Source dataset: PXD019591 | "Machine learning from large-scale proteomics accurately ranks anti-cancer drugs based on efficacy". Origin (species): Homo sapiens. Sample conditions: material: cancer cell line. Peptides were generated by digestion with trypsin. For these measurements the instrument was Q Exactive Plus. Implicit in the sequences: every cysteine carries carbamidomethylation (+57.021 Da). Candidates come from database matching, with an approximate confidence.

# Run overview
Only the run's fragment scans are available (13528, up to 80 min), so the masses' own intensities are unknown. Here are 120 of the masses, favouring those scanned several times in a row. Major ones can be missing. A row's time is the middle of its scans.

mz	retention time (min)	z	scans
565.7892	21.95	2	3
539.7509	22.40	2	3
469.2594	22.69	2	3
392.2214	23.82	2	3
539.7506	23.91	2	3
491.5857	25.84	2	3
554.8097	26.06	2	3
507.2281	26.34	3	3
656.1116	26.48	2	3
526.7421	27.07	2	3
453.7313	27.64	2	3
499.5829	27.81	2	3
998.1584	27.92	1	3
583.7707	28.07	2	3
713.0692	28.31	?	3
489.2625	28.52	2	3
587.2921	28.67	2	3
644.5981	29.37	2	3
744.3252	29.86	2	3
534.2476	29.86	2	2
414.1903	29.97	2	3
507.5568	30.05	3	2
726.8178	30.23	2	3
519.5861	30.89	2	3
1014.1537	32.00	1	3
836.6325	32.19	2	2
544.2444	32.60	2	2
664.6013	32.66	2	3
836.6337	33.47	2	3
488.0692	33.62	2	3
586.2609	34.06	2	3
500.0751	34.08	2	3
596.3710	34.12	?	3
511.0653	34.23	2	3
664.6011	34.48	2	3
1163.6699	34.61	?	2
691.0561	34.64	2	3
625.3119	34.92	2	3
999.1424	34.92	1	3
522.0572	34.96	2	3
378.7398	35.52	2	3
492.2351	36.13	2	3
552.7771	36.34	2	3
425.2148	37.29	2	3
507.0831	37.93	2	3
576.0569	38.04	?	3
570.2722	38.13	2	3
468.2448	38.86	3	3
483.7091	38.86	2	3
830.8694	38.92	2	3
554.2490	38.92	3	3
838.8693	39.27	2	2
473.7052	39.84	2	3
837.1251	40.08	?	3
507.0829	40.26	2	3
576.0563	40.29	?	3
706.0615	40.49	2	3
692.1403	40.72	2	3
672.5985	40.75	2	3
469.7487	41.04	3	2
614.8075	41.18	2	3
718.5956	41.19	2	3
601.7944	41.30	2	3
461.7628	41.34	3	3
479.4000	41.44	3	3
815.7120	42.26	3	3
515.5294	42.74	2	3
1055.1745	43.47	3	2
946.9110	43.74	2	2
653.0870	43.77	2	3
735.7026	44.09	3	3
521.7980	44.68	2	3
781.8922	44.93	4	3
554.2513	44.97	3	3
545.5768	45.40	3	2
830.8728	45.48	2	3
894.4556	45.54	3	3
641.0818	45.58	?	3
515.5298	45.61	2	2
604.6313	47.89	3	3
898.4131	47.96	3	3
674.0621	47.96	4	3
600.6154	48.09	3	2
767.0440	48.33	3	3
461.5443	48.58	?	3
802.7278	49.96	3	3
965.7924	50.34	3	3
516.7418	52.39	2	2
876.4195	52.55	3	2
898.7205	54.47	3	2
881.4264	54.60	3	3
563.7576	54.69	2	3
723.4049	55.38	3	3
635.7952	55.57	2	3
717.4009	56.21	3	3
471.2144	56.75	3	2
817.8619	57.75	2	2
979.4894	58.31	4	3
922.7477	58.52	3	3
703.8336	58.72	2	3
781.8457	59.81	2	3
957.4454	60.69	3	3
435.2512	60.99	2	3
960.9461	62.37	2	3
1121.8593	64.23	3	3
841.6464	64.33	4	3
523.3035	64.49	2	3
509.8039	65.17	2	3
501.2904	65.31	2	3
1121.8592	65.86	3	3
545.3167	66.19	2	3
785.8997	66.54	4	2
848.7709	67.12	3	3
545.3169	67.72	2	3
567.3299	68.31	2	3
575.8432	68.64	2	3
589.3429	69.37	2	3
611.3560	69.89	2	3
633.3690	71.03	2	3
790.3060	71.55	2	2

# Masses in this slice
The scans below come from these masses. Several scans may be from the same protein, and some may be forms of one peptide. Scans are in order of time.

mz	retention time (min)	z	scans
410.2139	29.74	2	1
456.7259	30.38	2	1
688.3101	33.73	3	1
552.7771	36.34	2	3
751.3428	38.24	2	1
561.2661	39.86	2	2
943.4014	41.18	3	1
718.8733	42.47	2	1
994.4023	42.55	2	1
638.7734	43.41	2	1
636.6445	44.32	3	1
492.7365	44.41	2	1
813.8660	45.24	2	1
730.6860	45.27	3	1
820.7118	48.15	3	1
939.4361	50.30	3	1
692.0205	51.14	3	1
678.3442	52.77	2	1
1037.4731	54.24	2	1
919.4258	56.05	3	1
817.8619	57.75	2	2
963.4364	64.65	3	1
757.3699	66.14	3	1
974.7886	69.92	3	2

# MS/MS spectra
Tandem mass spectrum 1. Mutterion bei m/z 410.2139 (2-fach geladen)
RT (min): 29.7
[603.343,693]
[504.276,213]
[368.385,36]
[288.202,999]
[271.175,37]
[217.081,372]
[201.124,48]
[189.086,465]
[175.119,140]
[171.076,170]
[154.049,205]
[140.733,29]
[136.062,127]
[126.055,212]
Ion assignments:
175.119 y1 +R
288.202 y2 +L
504.276 y4 +TD
603.343 y5 +V
217.081 b2 +SE
271.175 y2-NH3
189.086 a2
201.124 internal-VT
Best candidate: SEVTDLR
Posterior probability: 75%
Alternative assignments: -

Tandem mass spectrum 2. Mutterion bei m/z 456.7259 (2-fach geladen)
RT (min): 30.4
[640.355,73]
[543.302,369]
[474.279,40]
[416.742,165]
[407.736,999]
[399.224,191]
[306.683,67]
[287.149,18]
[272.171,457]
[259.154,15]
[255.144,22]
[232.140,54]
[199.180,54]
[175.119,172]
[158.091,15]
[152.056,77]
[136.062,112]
Ion assignments:
175.119 y1 +R
272.171 y2 +P
474.279 b4
158.091 y1-NH3
255.144 y2-NH3
287.149 b2-NH3
543.302 b5-H3PO4
640.355 b6-H3PO4
407.736 precursor-H3PO4++
Best candidate: RFIGS[+79.9663]PR
Posterior probability: 65%
Alternative assignments: -

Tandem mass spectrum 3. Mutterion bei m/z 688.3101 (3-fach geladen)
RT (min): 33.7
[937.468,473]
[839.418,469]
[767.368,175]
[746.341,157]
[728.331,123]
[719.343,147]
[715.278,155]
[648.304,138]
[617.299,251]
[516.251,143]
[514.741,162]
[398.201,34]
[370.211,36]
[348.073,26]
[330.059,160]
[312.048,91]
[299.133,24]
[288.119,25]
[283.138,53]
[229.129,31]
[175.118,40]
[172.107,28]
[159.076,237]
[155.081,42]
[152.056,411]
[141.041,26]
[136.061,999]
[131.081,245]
Ion assignments:
175.118 y1 +R
715.278 y6
159.076 b2 +SA
288.119 b3 +E
767.368 b7
937.468 b9 +LG
516.251 y5-H3PO4
617.299 y6-H3PO4
746.341 y7-H3PO4
514.741 y10-H3PO4++
839.418 y16-H3PO4++
131.081 a2
155.081 internal-GP
283.138 internal-PGQ
Best candidate: SAEPRPELGPGQETGTNS[+79.9663]R
Posterior probability: 50%
Alternative assignments: SAEPRPELGPGQETGT[+79.9663]NSR, 35%

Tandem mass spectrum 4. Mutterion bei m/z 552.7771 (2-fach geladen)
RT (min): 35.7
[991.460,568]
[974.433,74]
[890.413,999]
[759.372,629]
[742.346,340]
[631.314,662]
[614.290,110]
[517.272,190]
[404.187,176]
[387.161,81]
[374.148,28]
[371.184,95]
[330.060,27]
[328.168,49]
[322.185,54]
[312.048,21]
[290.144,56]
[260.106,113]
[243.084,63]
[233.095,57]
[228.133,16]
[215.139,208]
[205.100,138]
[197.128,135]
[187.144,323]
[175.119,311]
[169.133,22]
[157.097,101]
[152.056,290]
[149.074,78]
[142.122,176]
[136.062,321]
Ion assignments:
175.119 y1 +R
290.144 y2 +D
404.187 y3 +N
517.272 y4 +L
631.314 y5 +N
759.372 y6 +Q
890.413 y7 +M
991.460 y8 +T
215.139 b2 +LT
387.161 y3-NH3
614.290 y5-NH3
742.346 y6-NH3
371.184 y6-H2O++
974.433 y8-NH3
197.128 b2-H2O
328.168 b3-H2O
187.144 a2
205.100 internal-TM-CO
228.133 internal-NL
233.095 internal-TM
260.106 internal-MQ
374.148 internal-MQN
Best candidate: LTMQNLNDR
Posterior probability: 65%
Alternative assignments: ITMQNLNDR, 35%

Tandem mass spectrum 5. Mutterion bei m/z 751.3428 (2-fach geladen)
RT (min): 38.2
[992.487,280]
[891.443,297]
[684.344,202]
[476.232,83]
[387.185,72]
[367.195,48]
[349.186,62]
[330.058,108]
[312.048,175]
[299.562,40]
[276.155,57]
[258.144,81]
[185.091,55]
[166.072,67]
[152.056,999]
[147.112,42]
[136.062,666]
Ion assignments:
147.112 y1 +K
276.155 y2 +E
476.232 y4 +AE
891.443 y8
992.487 y9 +T
258.144 y2-H2O
387.185 y3-H2O
Best candidate: QTS[+79.9663]LTSSQLAEEK
Posterior probability: 55%
Alternative assignments: QT[+79.9663]SLTSSQLAEEK, 35%

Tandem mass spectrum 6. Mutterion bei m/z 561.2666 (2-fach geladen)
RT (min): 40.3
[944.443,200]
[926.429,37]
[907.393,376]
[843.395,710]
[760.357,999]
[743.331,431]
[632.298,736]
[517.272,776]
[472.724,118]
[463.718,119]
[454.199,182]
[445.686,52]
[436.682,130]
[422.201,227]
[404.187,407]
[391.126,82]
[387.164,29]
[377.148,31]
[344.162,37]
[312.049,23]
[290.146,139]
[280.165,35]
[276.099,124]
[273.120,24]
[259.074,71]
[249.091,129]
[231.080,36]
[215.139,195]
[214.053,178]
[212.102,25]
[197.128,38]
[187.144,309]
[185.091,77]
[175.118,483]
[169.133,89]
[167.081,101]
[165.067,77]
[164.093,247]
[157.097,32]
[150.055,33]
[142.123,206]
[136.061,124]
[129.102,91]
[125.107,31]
Ion assignments:
175.118 y1 +R
290.146 y2 +D
404.187 y3 +N
517.272 y4 +L
632.298 y5 +N[+0.9840]
760.357 y6 +Q
907.393 y7 +M[+15.9949]
454.199 y7++
215.139 b2 +LT
273.120 y2-NH3
387.164 y3-NH3
743.331 y6-NH3
843.395 y7-CH4SO
422.201 y7-CH4SO++
445.686 y7-NH3++
944.443 y8-CH4SO
197.128 b2-H2O
344.162 b3-H2O
187.144 a2
231.080 internal-TM[+15.9949]-H2O
249.091 internal-TM[+15.9949]
276.099 internal-M[+15.9949]Q
377.148 internal-TM[+15.9949]Q
391.126 internal-M[+15.9949]QN[+0.9840]
Best candidate: LTM[+15.9949]QN[+0.9840]LNDR
Posterior probability: 99%
Alternative assignments: -

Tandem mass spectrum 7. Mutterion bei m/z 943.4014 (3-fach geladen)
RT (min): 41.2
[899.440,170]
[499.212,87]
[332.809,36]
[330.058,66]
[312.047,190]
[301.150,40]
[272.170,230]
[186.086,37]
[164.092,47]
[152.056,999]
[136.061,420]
Ion assignments:
272.170 y2 +PR
499.212 y8++
301.150 b3 +TQA
899.440 y8-H3PO4
Best candidate: TQAFQEQEQGQGQGQGEPCISST[+79.9663]PR
Posterior probability: 35%
Alternative assignments: TQAFQEQEQGQGQGQGEPCIS[+79.9663]STPR, 15%; TQAFQEQEQGQGQGQGEPCISS[+79.9663]TPR, 10%

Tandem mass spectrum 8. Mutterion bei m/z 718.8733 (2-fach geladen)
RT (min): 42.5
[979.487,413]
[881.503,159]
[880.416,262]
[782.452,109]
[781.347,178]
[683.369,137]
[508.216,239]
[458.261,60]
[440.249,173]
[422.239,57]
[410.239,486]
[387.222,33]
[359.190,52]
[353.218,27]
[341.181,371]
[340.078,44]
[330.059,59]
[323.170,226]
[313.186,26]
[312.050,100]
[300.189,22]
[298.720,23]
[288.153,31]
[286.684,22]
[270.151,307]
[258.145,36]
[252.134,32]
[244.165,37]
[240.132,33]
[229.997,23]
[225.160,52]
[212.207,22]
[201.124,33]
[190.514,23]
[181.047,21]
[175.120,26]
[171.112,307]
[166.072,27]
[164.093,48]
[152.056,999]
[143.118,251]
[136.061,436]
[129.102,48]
Ion assignments:
244.165 y2 +PK
508.216 y4 +PS[+79.9663]
781.347 y7 +TTA
880.416 y8 +V
979.487 y9 +V
171.112 b2 +AV
258.145 b3 +S
359.190 b4 +T
458.261 b5 +V
129.102 y1-H2O
313.186 y3-H3PO4
410.239 y4-H3PO4
683.369 y7-H3PO4
881.503 y9-H3PO4
240.132 b3-H2O
341.181 b4-H2O
440.249 b5-H2O
143.118 a2
201.124 internal-TV
288.153 internal-VST
300.189 internal-TVV
387.222 internal-VSTV
Best candidate: AVSTVVVTTAPS[+79.9663]PK
Posterior probability: 99%
Alternative assignments: -

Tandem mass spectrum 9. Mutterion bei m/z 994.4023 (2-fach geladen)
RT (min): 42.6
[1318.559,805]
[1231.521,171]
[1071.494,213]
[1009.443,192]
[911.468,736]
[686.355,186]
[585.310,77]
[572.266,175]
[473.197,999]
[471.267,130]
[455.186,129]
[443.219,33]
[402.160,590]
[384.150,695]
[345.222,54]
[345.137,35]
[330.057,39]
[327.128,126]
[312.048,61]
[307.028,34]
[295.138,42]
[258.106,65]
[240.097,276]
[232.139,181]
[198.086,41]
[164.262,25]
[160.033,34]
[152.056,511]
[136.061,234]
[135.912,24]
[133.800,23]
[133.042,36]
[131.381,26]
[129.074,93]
Ion assignments:
232.139 y2 +GR
345.222 y3 +L
1009.443 y10
258.106 b2 +[+42.0106]-SQ
345.137 b3 +S
402.160 b4 +G
473.197 b5 +A
572.266 b6 +V
471.267 y5-H3PO4
585.310 y6-H3PO4
686.355 y7-H3PO4
911.468 y10-H3PO4
1071.494 y11-H3PO4
1231.521 y12-H3PO4
1318.559 y13-H3PO4
240.097 b2-H2O
327.128 b3-H2O
384.150 b4-H2O
455.186 b5-H2O
133.042 C(cam) immonium
Best candidate: [+42.0106]-SQSGAVSCCPGATNGS[+79.9663]LGR
Posterior probability: 98%
Alternative assignments: -

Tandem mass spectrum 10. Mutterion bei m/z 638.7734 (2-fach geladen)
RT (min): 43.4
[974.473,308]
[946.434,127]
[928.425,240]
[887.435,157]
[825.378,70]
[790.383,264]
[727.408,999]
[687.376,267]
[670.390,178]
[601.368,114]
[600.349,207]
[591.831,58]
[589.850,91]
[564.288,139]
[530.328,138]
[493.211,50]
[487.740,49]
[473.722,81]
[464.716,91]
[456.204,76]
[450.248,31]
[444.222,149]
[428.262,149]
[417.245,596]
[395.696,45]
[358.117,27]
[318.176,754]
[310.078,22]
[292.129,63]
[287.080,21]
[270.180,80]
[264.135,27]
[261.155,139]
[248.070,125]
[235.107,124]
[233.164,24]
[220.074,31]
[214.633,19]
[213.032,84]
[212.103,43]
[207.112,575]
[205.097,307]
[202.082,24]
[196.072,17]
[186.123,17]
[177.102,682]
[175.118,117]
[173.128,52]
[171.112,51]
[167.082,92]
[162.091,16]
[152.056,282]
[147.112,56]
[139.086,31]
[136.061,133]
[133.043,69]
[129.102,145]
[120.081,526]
Ion assignments:
147.112 y1 +K
261.155 y3 +GG
318.176 y4 +G
417.245 y5 +V
530.328 y6 +I
601.368 y7 +A
825.378 y9 +GS[+79.9663]
493.211 y10++ +C
205.097 b2 +GF
292.129 b3 +S
129.102 y1-H2O
186.123 y2-H2O
670.390 y8-H3PO4
727.408 y9-H3PO4
887.435 y10-H3PO4
444.222 y10-H3PO4++
974.473 y11-H3PO4
487.740 y11-H3PO4++
177.102 a2
264.135 a3
207.112 internal-FS-CO
220.074 internal-SC-CO
235.107 internal-FS
248.070 internal-SC
270.180 internal-IVG
120.081 F immonium
133.043 C(cam) immonium
Best candidate: GFSCGS[+79.9663]AIVGGGK
Posterior probability: 99%
Alternative assignments: -

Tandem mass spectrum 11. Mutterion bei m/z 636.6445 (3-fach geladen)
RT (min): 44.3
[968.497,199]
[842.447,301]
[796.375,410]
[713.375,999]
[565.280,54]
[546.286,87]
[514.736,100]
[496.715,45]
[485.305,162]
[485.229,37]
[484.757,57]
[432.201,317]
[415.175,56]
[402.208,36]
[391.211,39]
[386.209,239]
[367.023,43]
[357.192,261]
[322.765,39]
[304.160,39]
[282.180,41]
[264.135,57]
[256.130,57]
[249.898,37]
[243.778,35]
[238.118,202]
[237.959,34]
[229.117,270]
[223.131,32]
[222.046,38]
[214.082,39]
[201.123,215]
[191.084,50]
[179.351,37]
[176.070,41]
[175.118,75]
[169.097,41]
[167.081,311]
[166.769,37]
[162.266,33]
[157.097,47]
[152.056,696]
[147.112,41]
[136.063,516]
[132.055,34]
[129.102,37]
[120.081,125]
Ion assignments:
175.118 y1 +R
432.201 y3 +PC
713.375 y6 +PAL
357.192 y6++
968.497 y9 +PSA
484.757 y9++
415.175 y3-NH3
386.209 b8-H3PO4++
842.447 b9-H3PO4
238.118 internal-APS-H2O
256.130 internal-APS
282.180 internal-PAL
Best candidate: PVHTLS[+79.9663]PGAPSAPALPCR
Posterior probability: 80%
Alternative assignments: PVHT[+79.9663]LSPGAPSAPALPCR, 5%

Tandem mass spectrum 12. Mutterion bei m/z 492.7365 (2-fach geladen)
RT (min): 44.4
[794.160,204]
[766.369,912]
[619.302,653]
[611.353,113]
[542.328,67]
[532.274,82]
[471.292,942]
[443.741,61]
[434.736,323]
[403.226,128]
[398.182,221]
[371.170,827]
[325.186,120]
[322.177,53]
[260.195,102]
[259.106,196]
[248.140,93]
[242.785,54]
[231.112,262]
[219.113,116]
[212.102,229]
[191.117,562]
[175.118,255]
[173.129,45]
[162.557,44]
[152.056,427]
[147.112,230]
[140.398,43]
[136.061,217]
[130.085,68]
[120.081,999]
Ion assignments: no assignments
Best candidate: no reliable match

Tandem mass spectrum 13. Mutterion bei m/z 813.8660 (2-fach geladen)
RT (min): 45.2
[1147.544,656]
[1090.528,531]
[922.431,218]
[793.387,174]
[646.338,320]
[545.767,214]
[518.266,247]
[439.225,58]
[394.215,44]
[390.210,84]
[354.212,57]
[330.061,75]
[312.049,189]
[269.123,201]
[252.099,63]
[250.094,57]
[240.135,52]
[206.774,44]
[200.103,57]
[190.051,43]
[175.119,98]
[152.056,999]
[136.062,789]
Ion assignments:
175.119 y1 +R
390.210 y3 +SQ
518.266 y5 +GA
646.338 y6 +Q
793.387 y7 +F
922.431 y8 +E
1090.528 y10 +PA
545.767 y10++
1147.544 y11 +G
200.103 b2 +AQ
269.123 b3-H3PO4
439.225 b5-H3PO4
Best candidate: AQS[+79.9663]LGPAEFQGASQR
Posterior probability: 99%
Alternative assignments: -

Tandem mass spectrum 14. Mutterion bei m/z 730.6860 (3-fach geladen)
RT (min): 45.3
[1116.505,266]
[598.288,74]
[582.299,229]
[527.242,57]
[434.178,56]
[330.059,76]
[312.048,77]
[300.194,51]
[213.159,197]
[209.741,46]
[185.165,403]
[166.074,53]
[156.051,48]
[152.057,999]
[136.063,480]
Ion assignments:
582.299 y6
213.159 b2 +VL
300.194 b3 +S
185.165 a2
Best candidate: VLSASEVAALSS[+79.9663]PASSAPHSGGK
Posterior probability: 25%
Alternative assignments: VLSASEVAALSSPAS[+79.9663]SAPHSGGK, 10%; VLSASEVAALSSPASS[+79.9663]APHSGGK, 10%; VLSASEVAALS[+79.9663]SPASSAPHSGGK, 10%

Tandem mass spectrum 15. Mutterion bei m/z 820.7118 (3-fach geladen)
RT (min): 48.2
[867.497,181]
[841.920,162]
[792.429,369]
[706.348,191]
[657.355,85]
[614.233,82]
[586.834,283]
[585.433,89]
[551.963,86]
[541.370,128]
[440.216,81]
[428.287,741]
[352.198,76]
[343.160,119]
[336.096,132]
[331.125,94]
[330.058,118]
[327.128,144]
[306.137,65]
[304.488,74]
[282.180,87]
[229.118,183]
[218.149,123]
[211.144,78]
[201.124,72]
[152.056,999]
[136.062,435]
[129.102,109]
Ion assignments:
218.149 y2 +AK
428.287 y4 +PI
541.370 y5 +I
867.497 y8 +PND
229.118 b2 +LD
343.160 b3 +N
129.102 y1-H2O
792.429 y15-H3PO4++
201.124 a2
282.180 internal-PIA
327.128 internal-PND
331.125 internal-DNT
336.096 internal-PAS[+79.9663]
440.216 internal-PNDI
Best candidate: LDNTPAS[+79.9663]PPRS[+79.9663]PAEPNDIPIAK
Posterior probability: 55%
Alternative assignments: LDNT[+79.9663]PASPPRS[+79.9663]PAEPNDIPIAK, 30%

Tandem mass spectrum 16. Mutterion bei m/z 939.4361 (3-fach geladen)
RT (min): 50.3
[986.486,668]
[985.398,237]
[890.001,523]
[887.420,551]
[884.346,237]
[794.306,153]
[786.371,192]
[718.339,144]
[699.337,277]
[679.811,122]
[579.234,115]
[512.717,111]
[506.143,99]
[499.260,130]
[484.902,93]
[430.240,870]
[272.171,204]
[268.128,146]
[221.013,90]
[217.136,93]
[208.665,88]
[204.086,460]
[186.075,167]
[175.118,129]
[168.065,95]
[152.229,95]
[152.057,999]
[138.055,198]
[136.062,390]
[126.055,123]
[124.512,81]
Ion assignments:
175.118 y1 +R
430.240 y4 +PAS
884.346 y8
985.398 y9 +T
718.339 b8
499.260 y5-H3PO4
579.234 y5-H2O
699.337 y7-H3PO4
786.371 y8-H3PO4
887.420 y9-H3PO4
986.486 y10-H3PO4
Best candidate: GTTATSAQANSTPTSVASVVTSAES[+79.9663]PASR
Posterior probability: 90%
Alternative assignments: -

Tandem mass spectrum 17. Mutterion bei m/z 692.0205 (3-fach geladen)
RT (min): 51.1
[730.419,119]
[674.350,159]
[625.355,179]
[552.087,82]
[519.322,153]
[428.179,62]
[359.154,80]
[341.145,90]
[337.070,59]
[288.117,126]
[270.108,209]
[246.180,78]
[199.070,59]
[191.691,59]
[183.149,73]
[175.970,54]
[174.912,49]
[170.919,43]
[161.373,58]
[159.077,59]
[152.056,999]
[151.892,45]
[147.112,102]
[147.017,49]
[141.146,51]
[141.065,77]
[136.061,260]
Ion assignments:
147.112 y1 +K
246.180 y2 +V
674.350 y12++
159.077 b2 +AS
288.117 b3 +E
359.154 b4 +A
519.322 y10-H3PO4++
625.355 y12-H3PO4++
730.419 y14-H3PO4++
141.065 b2-H2O
270.108 b3-H2O
341.145 b4-H2O
Best candidate: ASEAASPLPDS[+79.9663]PGDKLVIVK
Posterior probability: 90%
Alternative assignments: -

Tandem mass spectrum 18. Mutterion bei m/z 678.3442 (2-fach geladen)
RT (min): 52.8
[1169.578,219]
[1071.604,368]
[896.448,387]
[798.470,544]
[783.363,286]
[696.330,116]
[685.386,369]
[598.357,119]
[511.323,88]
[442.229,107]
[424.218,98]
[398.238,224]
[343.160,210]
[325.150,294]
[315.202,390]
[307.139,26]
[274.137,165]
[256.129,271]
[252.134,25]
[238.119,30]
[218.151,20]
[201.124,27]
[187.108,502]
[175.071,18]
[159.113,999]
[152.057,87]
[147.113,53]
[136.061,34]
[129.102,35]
Ion assignments:
147.113 y1 +K
218.151 y2 +A
315.202 y3 +P
696.330 y6 +SLT[+79.9663]
783.363 y7 +S
896.448 y8 +L
1169.578 y11 +SSV
187.108 b2 +SV
274.137 b3 +S
129.102 y1-H2O
201.124 y2-NH3
398.238 y4-H3PO4
511.323 y5-H3PO4
598.357 y6-H3PO4
685.386 y7-H3PO4
798.470 y8-H3PO4
1071.604 y11-H3PO4
256.129 b3-H2O
343.160 b4-H2O
442.229 b5-H2O
159.113 a2
175.071 internal-SS
Best candidate: SVSSVLSSLT[+79.9663]PAK
Posterior probability: 98%
Alternative assignments: -

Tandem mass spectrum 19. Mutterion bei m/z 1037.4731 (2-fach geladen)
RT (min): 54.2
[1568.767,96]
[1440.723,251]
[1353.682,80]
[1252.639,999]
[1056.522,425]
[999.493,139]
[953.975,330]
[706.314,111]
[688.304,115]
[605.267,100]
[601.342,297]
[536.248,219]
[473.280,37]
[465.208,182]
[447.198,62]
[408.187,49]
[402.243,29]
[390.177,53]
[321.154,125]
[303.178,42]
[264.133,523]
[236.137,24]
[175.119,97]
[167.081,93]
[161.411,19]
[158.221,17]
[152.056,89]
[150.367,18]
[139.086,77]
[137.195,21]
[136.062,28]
Ion assignments:
175.119 y1 +R
303.178 y2 +Q
402.243 y3 +V
473.280 y4 +A
601.342 y5 +Q
999.493 y8 +PWD
1056.522 y9 +G
1252.639 y11 +PV
1353.682 y12 +T
1440.723 y13 +S
1568.767 y15 +GA
953.975 y19++
167.081 b2-H3PO4
264.133 b3-H3PO4
321.154 b4-H3PO4
408.187 b5-H3PO4
465.208 b6-H3PO4
536.248 b7-H3PO4
Best candidate: S[+79.9663]PPGSGASTPVGPWDQAVQR
Posterior probability: 99%
Alternative assignments: -

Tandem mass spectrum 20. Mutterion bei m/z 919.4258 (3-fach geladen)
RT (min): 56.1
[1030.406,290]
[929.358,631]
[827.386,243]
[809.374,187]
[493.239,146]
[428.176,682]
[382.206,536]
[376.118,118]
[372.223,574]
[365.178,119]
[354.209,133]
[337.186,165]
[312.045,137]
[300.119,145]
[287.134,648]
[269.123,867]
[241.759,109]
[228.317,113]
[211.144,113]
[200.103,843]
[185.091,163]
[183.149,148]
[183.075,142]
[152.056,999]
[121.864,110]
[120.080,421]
Ion assignments:
372.223 y3 +PQK
929.358 y8
1030.406 y9 +T
200.103 b2 +AQ
287.134 b3 +S
827.386 b8
354.209 y3-H2O
183.075 b2-NH3
269.123 b3-H2O
382.206 b4-H2O
809.374 b8-H2O
183.149 internal-LP-CO
185.091 internal-PS
211.144 internal-LP
300.119 internal-PSD
428.176 internal-PSDQ
120.080 F immonium
Best candidate: AQSLPSDQPVGTFSPLTTSDTSS[+79.9663]PQK
Posterior probability: 45%
Alternative assignments: AQSLPSDQPVGTFSPLTTSDTS[+79.9663]SPQK, 5%

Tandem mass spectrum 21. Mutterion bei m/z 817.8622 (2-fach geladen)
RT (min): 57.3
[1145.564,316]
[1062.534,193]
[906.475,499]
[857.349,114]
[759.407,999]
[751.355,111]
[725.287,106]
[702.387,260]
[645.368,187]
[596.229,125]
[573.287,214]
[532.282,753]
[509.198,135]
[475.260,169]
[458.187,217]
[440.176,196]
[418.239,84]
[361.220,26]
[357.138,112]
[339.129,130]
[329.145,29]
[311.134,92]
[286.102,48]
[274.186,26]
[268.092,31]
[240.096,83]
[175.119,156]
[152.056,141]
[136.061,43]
Ion assignments:
175.119 y1 +R
274.186 y2 +V
361.220 y3 +S
418.239 y4 +G
475.260 y5 +G
532.282 y6 +G
645.368 y7 +L
702.387 y8 +G
759.407 y9 +G
906.475 y10 +F
1062.534 y12-H3PO4
286.102 b3-NH3
357.138 b4-NH3
458.187 b5-NH3
Best candidate: QSSATSS[+79.9663]FGGLGGGSVR
Posterior probability: 55%
Alternative assignments: QSSATS[+79.9663]SFGGLGGGSVR, 40%

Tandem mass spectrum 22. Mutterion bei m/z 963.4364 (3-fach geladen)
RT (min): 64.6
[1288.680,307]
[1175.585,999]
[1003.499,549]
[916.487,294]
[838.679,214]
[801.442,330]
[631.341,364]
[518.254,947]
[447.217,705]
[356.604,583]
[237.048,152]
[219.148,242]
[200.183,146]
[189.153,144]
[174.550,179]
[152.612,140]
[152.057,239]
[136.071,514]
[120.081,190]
Ion assignments:
447.217 y4
518.254 y5 +A
631.341 y6 +L
801.442 y8 +GL
1003.499 y10 +SD
1175.585 y12 +TA
1288.680 y13 +L
219.148 a2
120.081 F immonium
Best candidate: FVSS[+79.9663]SSSGAYGGGYGGVLTASDGLLAGNEK
Posterior probability: 15%
Alternative assignments: FVS[+79.9663]SSSSGAYGGGYGGVLTASDGLLAGNEK, 15%; FVSSS[+79.9663]SSGAYGGGYGGVLTASDGLLAGNEK, 10%; FVSSSS[+79.9663]SGAYGGGYGGVLTASDGLLAGNEK, 10%

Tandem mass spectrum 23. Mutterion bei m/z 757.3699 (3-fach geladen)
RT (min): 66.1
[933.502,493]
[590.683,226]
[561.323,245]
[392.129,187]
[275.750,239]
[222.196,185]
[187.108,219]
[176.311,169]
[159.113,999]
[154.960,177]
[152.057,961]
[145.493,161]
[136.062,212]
Ion assignments:
561.323 y5
933.502 y8 +PFQ
187.108 b2 +SV
159.113 a2
Best candidate: SVAEGLS[+79.9663]GSLVQEPFQLATEK
Posterior probability: 30%
Alternative assignments: SVAEGLSGS[+79.9663]LVQEPFQLATEK, 30%

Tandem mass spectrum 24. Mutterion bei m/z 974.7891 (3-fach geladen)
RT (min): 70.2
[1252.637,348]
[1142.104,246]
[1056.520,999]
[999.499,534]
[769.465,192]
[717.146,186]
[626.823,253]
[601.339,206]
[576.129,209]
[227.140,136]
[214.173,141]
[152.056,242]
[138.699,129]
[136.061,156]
Ion assignments:
601.339 y5
999.499 y8 +PWD
1056.520 y9 +G
1252.637 y11 +PV
626.823 y11++
227.140 b2 +[+42.0106]-AL
769.465 b7
Best candidate: [+42.0106]-ALVTVSRS[+79.9663]PPGSGAST[+79.9663]PVGPWDQAVQR
Posterior probability: 15%
Alternative assignments: [+42.0106]-ALVTVSRS[+79.9663]PPGS[+79.9663]GASTPVGPWDQAVQR, 10%; [+42.0106]-ALVTVSRS[+79.9663]PPGSGAS[+79.9663]TPVGPWDQAVQR, 5%; [+42.0106]-ALVT[+79.9663]VSRS[+79.9663]PPGSGASTPVGPWDQAVQR, 5%

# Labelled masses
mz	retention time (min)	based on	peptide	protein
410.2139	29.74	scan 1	SEVTDLR (uncertain)	KRT19 (or a close relative), if the peptide is right
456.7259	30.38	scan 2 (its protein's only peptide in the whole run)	RFIGS[+79.9663]PR (uncertain)	RPS6KB1, if the peptide is right (rests on one peptide)
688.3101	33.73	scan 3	SAEPRPELGPGQETGTNS[+79.9663]R (site uncertain)	MTCL1
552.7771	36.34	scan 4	LTMQNLNDR (I or L uncertain)	KRT19 (or a close relative)
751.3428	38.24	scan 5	QTS[+79.9663]LTSSQLAEEK (site uncertain)	AMOTL1
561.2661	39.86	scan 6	LTM[+15.9949]QN[+0.9840]LNDR	KRT19 (or a close relative)
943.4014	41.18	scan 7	TQAFQEQEQGQGQGQGEPCISST[+79.9663]PR (only a guess)	SSH3, if the peptide is right
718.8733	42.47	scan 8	AVSTVVVTTAPS[+79.9663]PK	NFRKB
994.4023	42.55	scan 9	[+42.0106]-SQSGAVSCCPGATNGS[+79.9663]LGR	EPS8L2
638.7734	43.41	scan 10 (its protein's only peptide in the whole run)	GFSCGS[+79.9663]AIVGGGK	KRT4 (or a close relative), a contaminant (rests on one peptide)
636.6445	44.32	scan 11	PVHTLS[+79.9663]PGAPSAPALPCR (site uncertain)	FAM110A
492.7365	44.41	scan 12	unlabelled	-
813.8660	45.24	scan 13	AQS[+79.9663]LGPAEFQGASQR	PAK6
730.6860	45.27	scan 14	VLSASEVAALSS[+79.9663]PASSAPHSGGK (only a guess)	CHD8, if the peptide is right
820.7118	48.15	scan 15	LDNTPAS[+79.9663]PPRS[+79.9663]PAEPNDIPIAK (site uncertain)	TACC2
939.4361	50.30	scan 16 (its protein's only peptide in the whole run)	GTTATSAQANSTPTSVASVVTSAES[+79.9663]PASR	GATAD2A (rests on one peptide)
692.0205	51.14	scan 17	ASEAASPLPDS[+79.9663]PGDKLVIVK	TNS3
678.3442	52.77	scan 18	SVSSVLSSLT[+79.9663]PAK	MTA1
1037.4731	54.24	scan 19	S[+79.9663]PPGSGASTPVGPWDQAVQR	SSH3
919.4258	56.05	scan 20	AQSLPSDQPVGTFSPLTTSDTSS[+79.9663]PQK (only a guess)	PAK6, if the peptide is right
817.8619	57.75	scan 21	QSSATSS[+79.9663]FGGLGGGSVR (site uncertain)	KRT19 (or a close relative)
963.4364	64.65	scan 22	FVSS[+79.9663]SSSGAYGGGYGGVLTASDGLLAGNEK (only a guess)	KRT19 (or a close relative), if the peptide is right
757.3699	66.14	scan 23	SVAEGLS[+79.9663]GSLVQEPFQLATEK (only a guess)	TPX2, if the peptide is right
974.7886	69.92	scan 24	[+42.0106]-ALVTVSRS[+79.9663]PPGSGAST[+79.9663]PVGPWDQAVQR (only a guess)	SSH3, if the peptide is right

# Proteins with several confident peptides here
- Scans 4, 6 and 21: 2 peptides of Keratin, type I cytoskeletal 19 (KRT19, P08727). These scans cover residues 8-24 and 82-90 of its 400 residues. 1 of the peptides could also come from a close relative. Scans 1 and 22 may belong here too.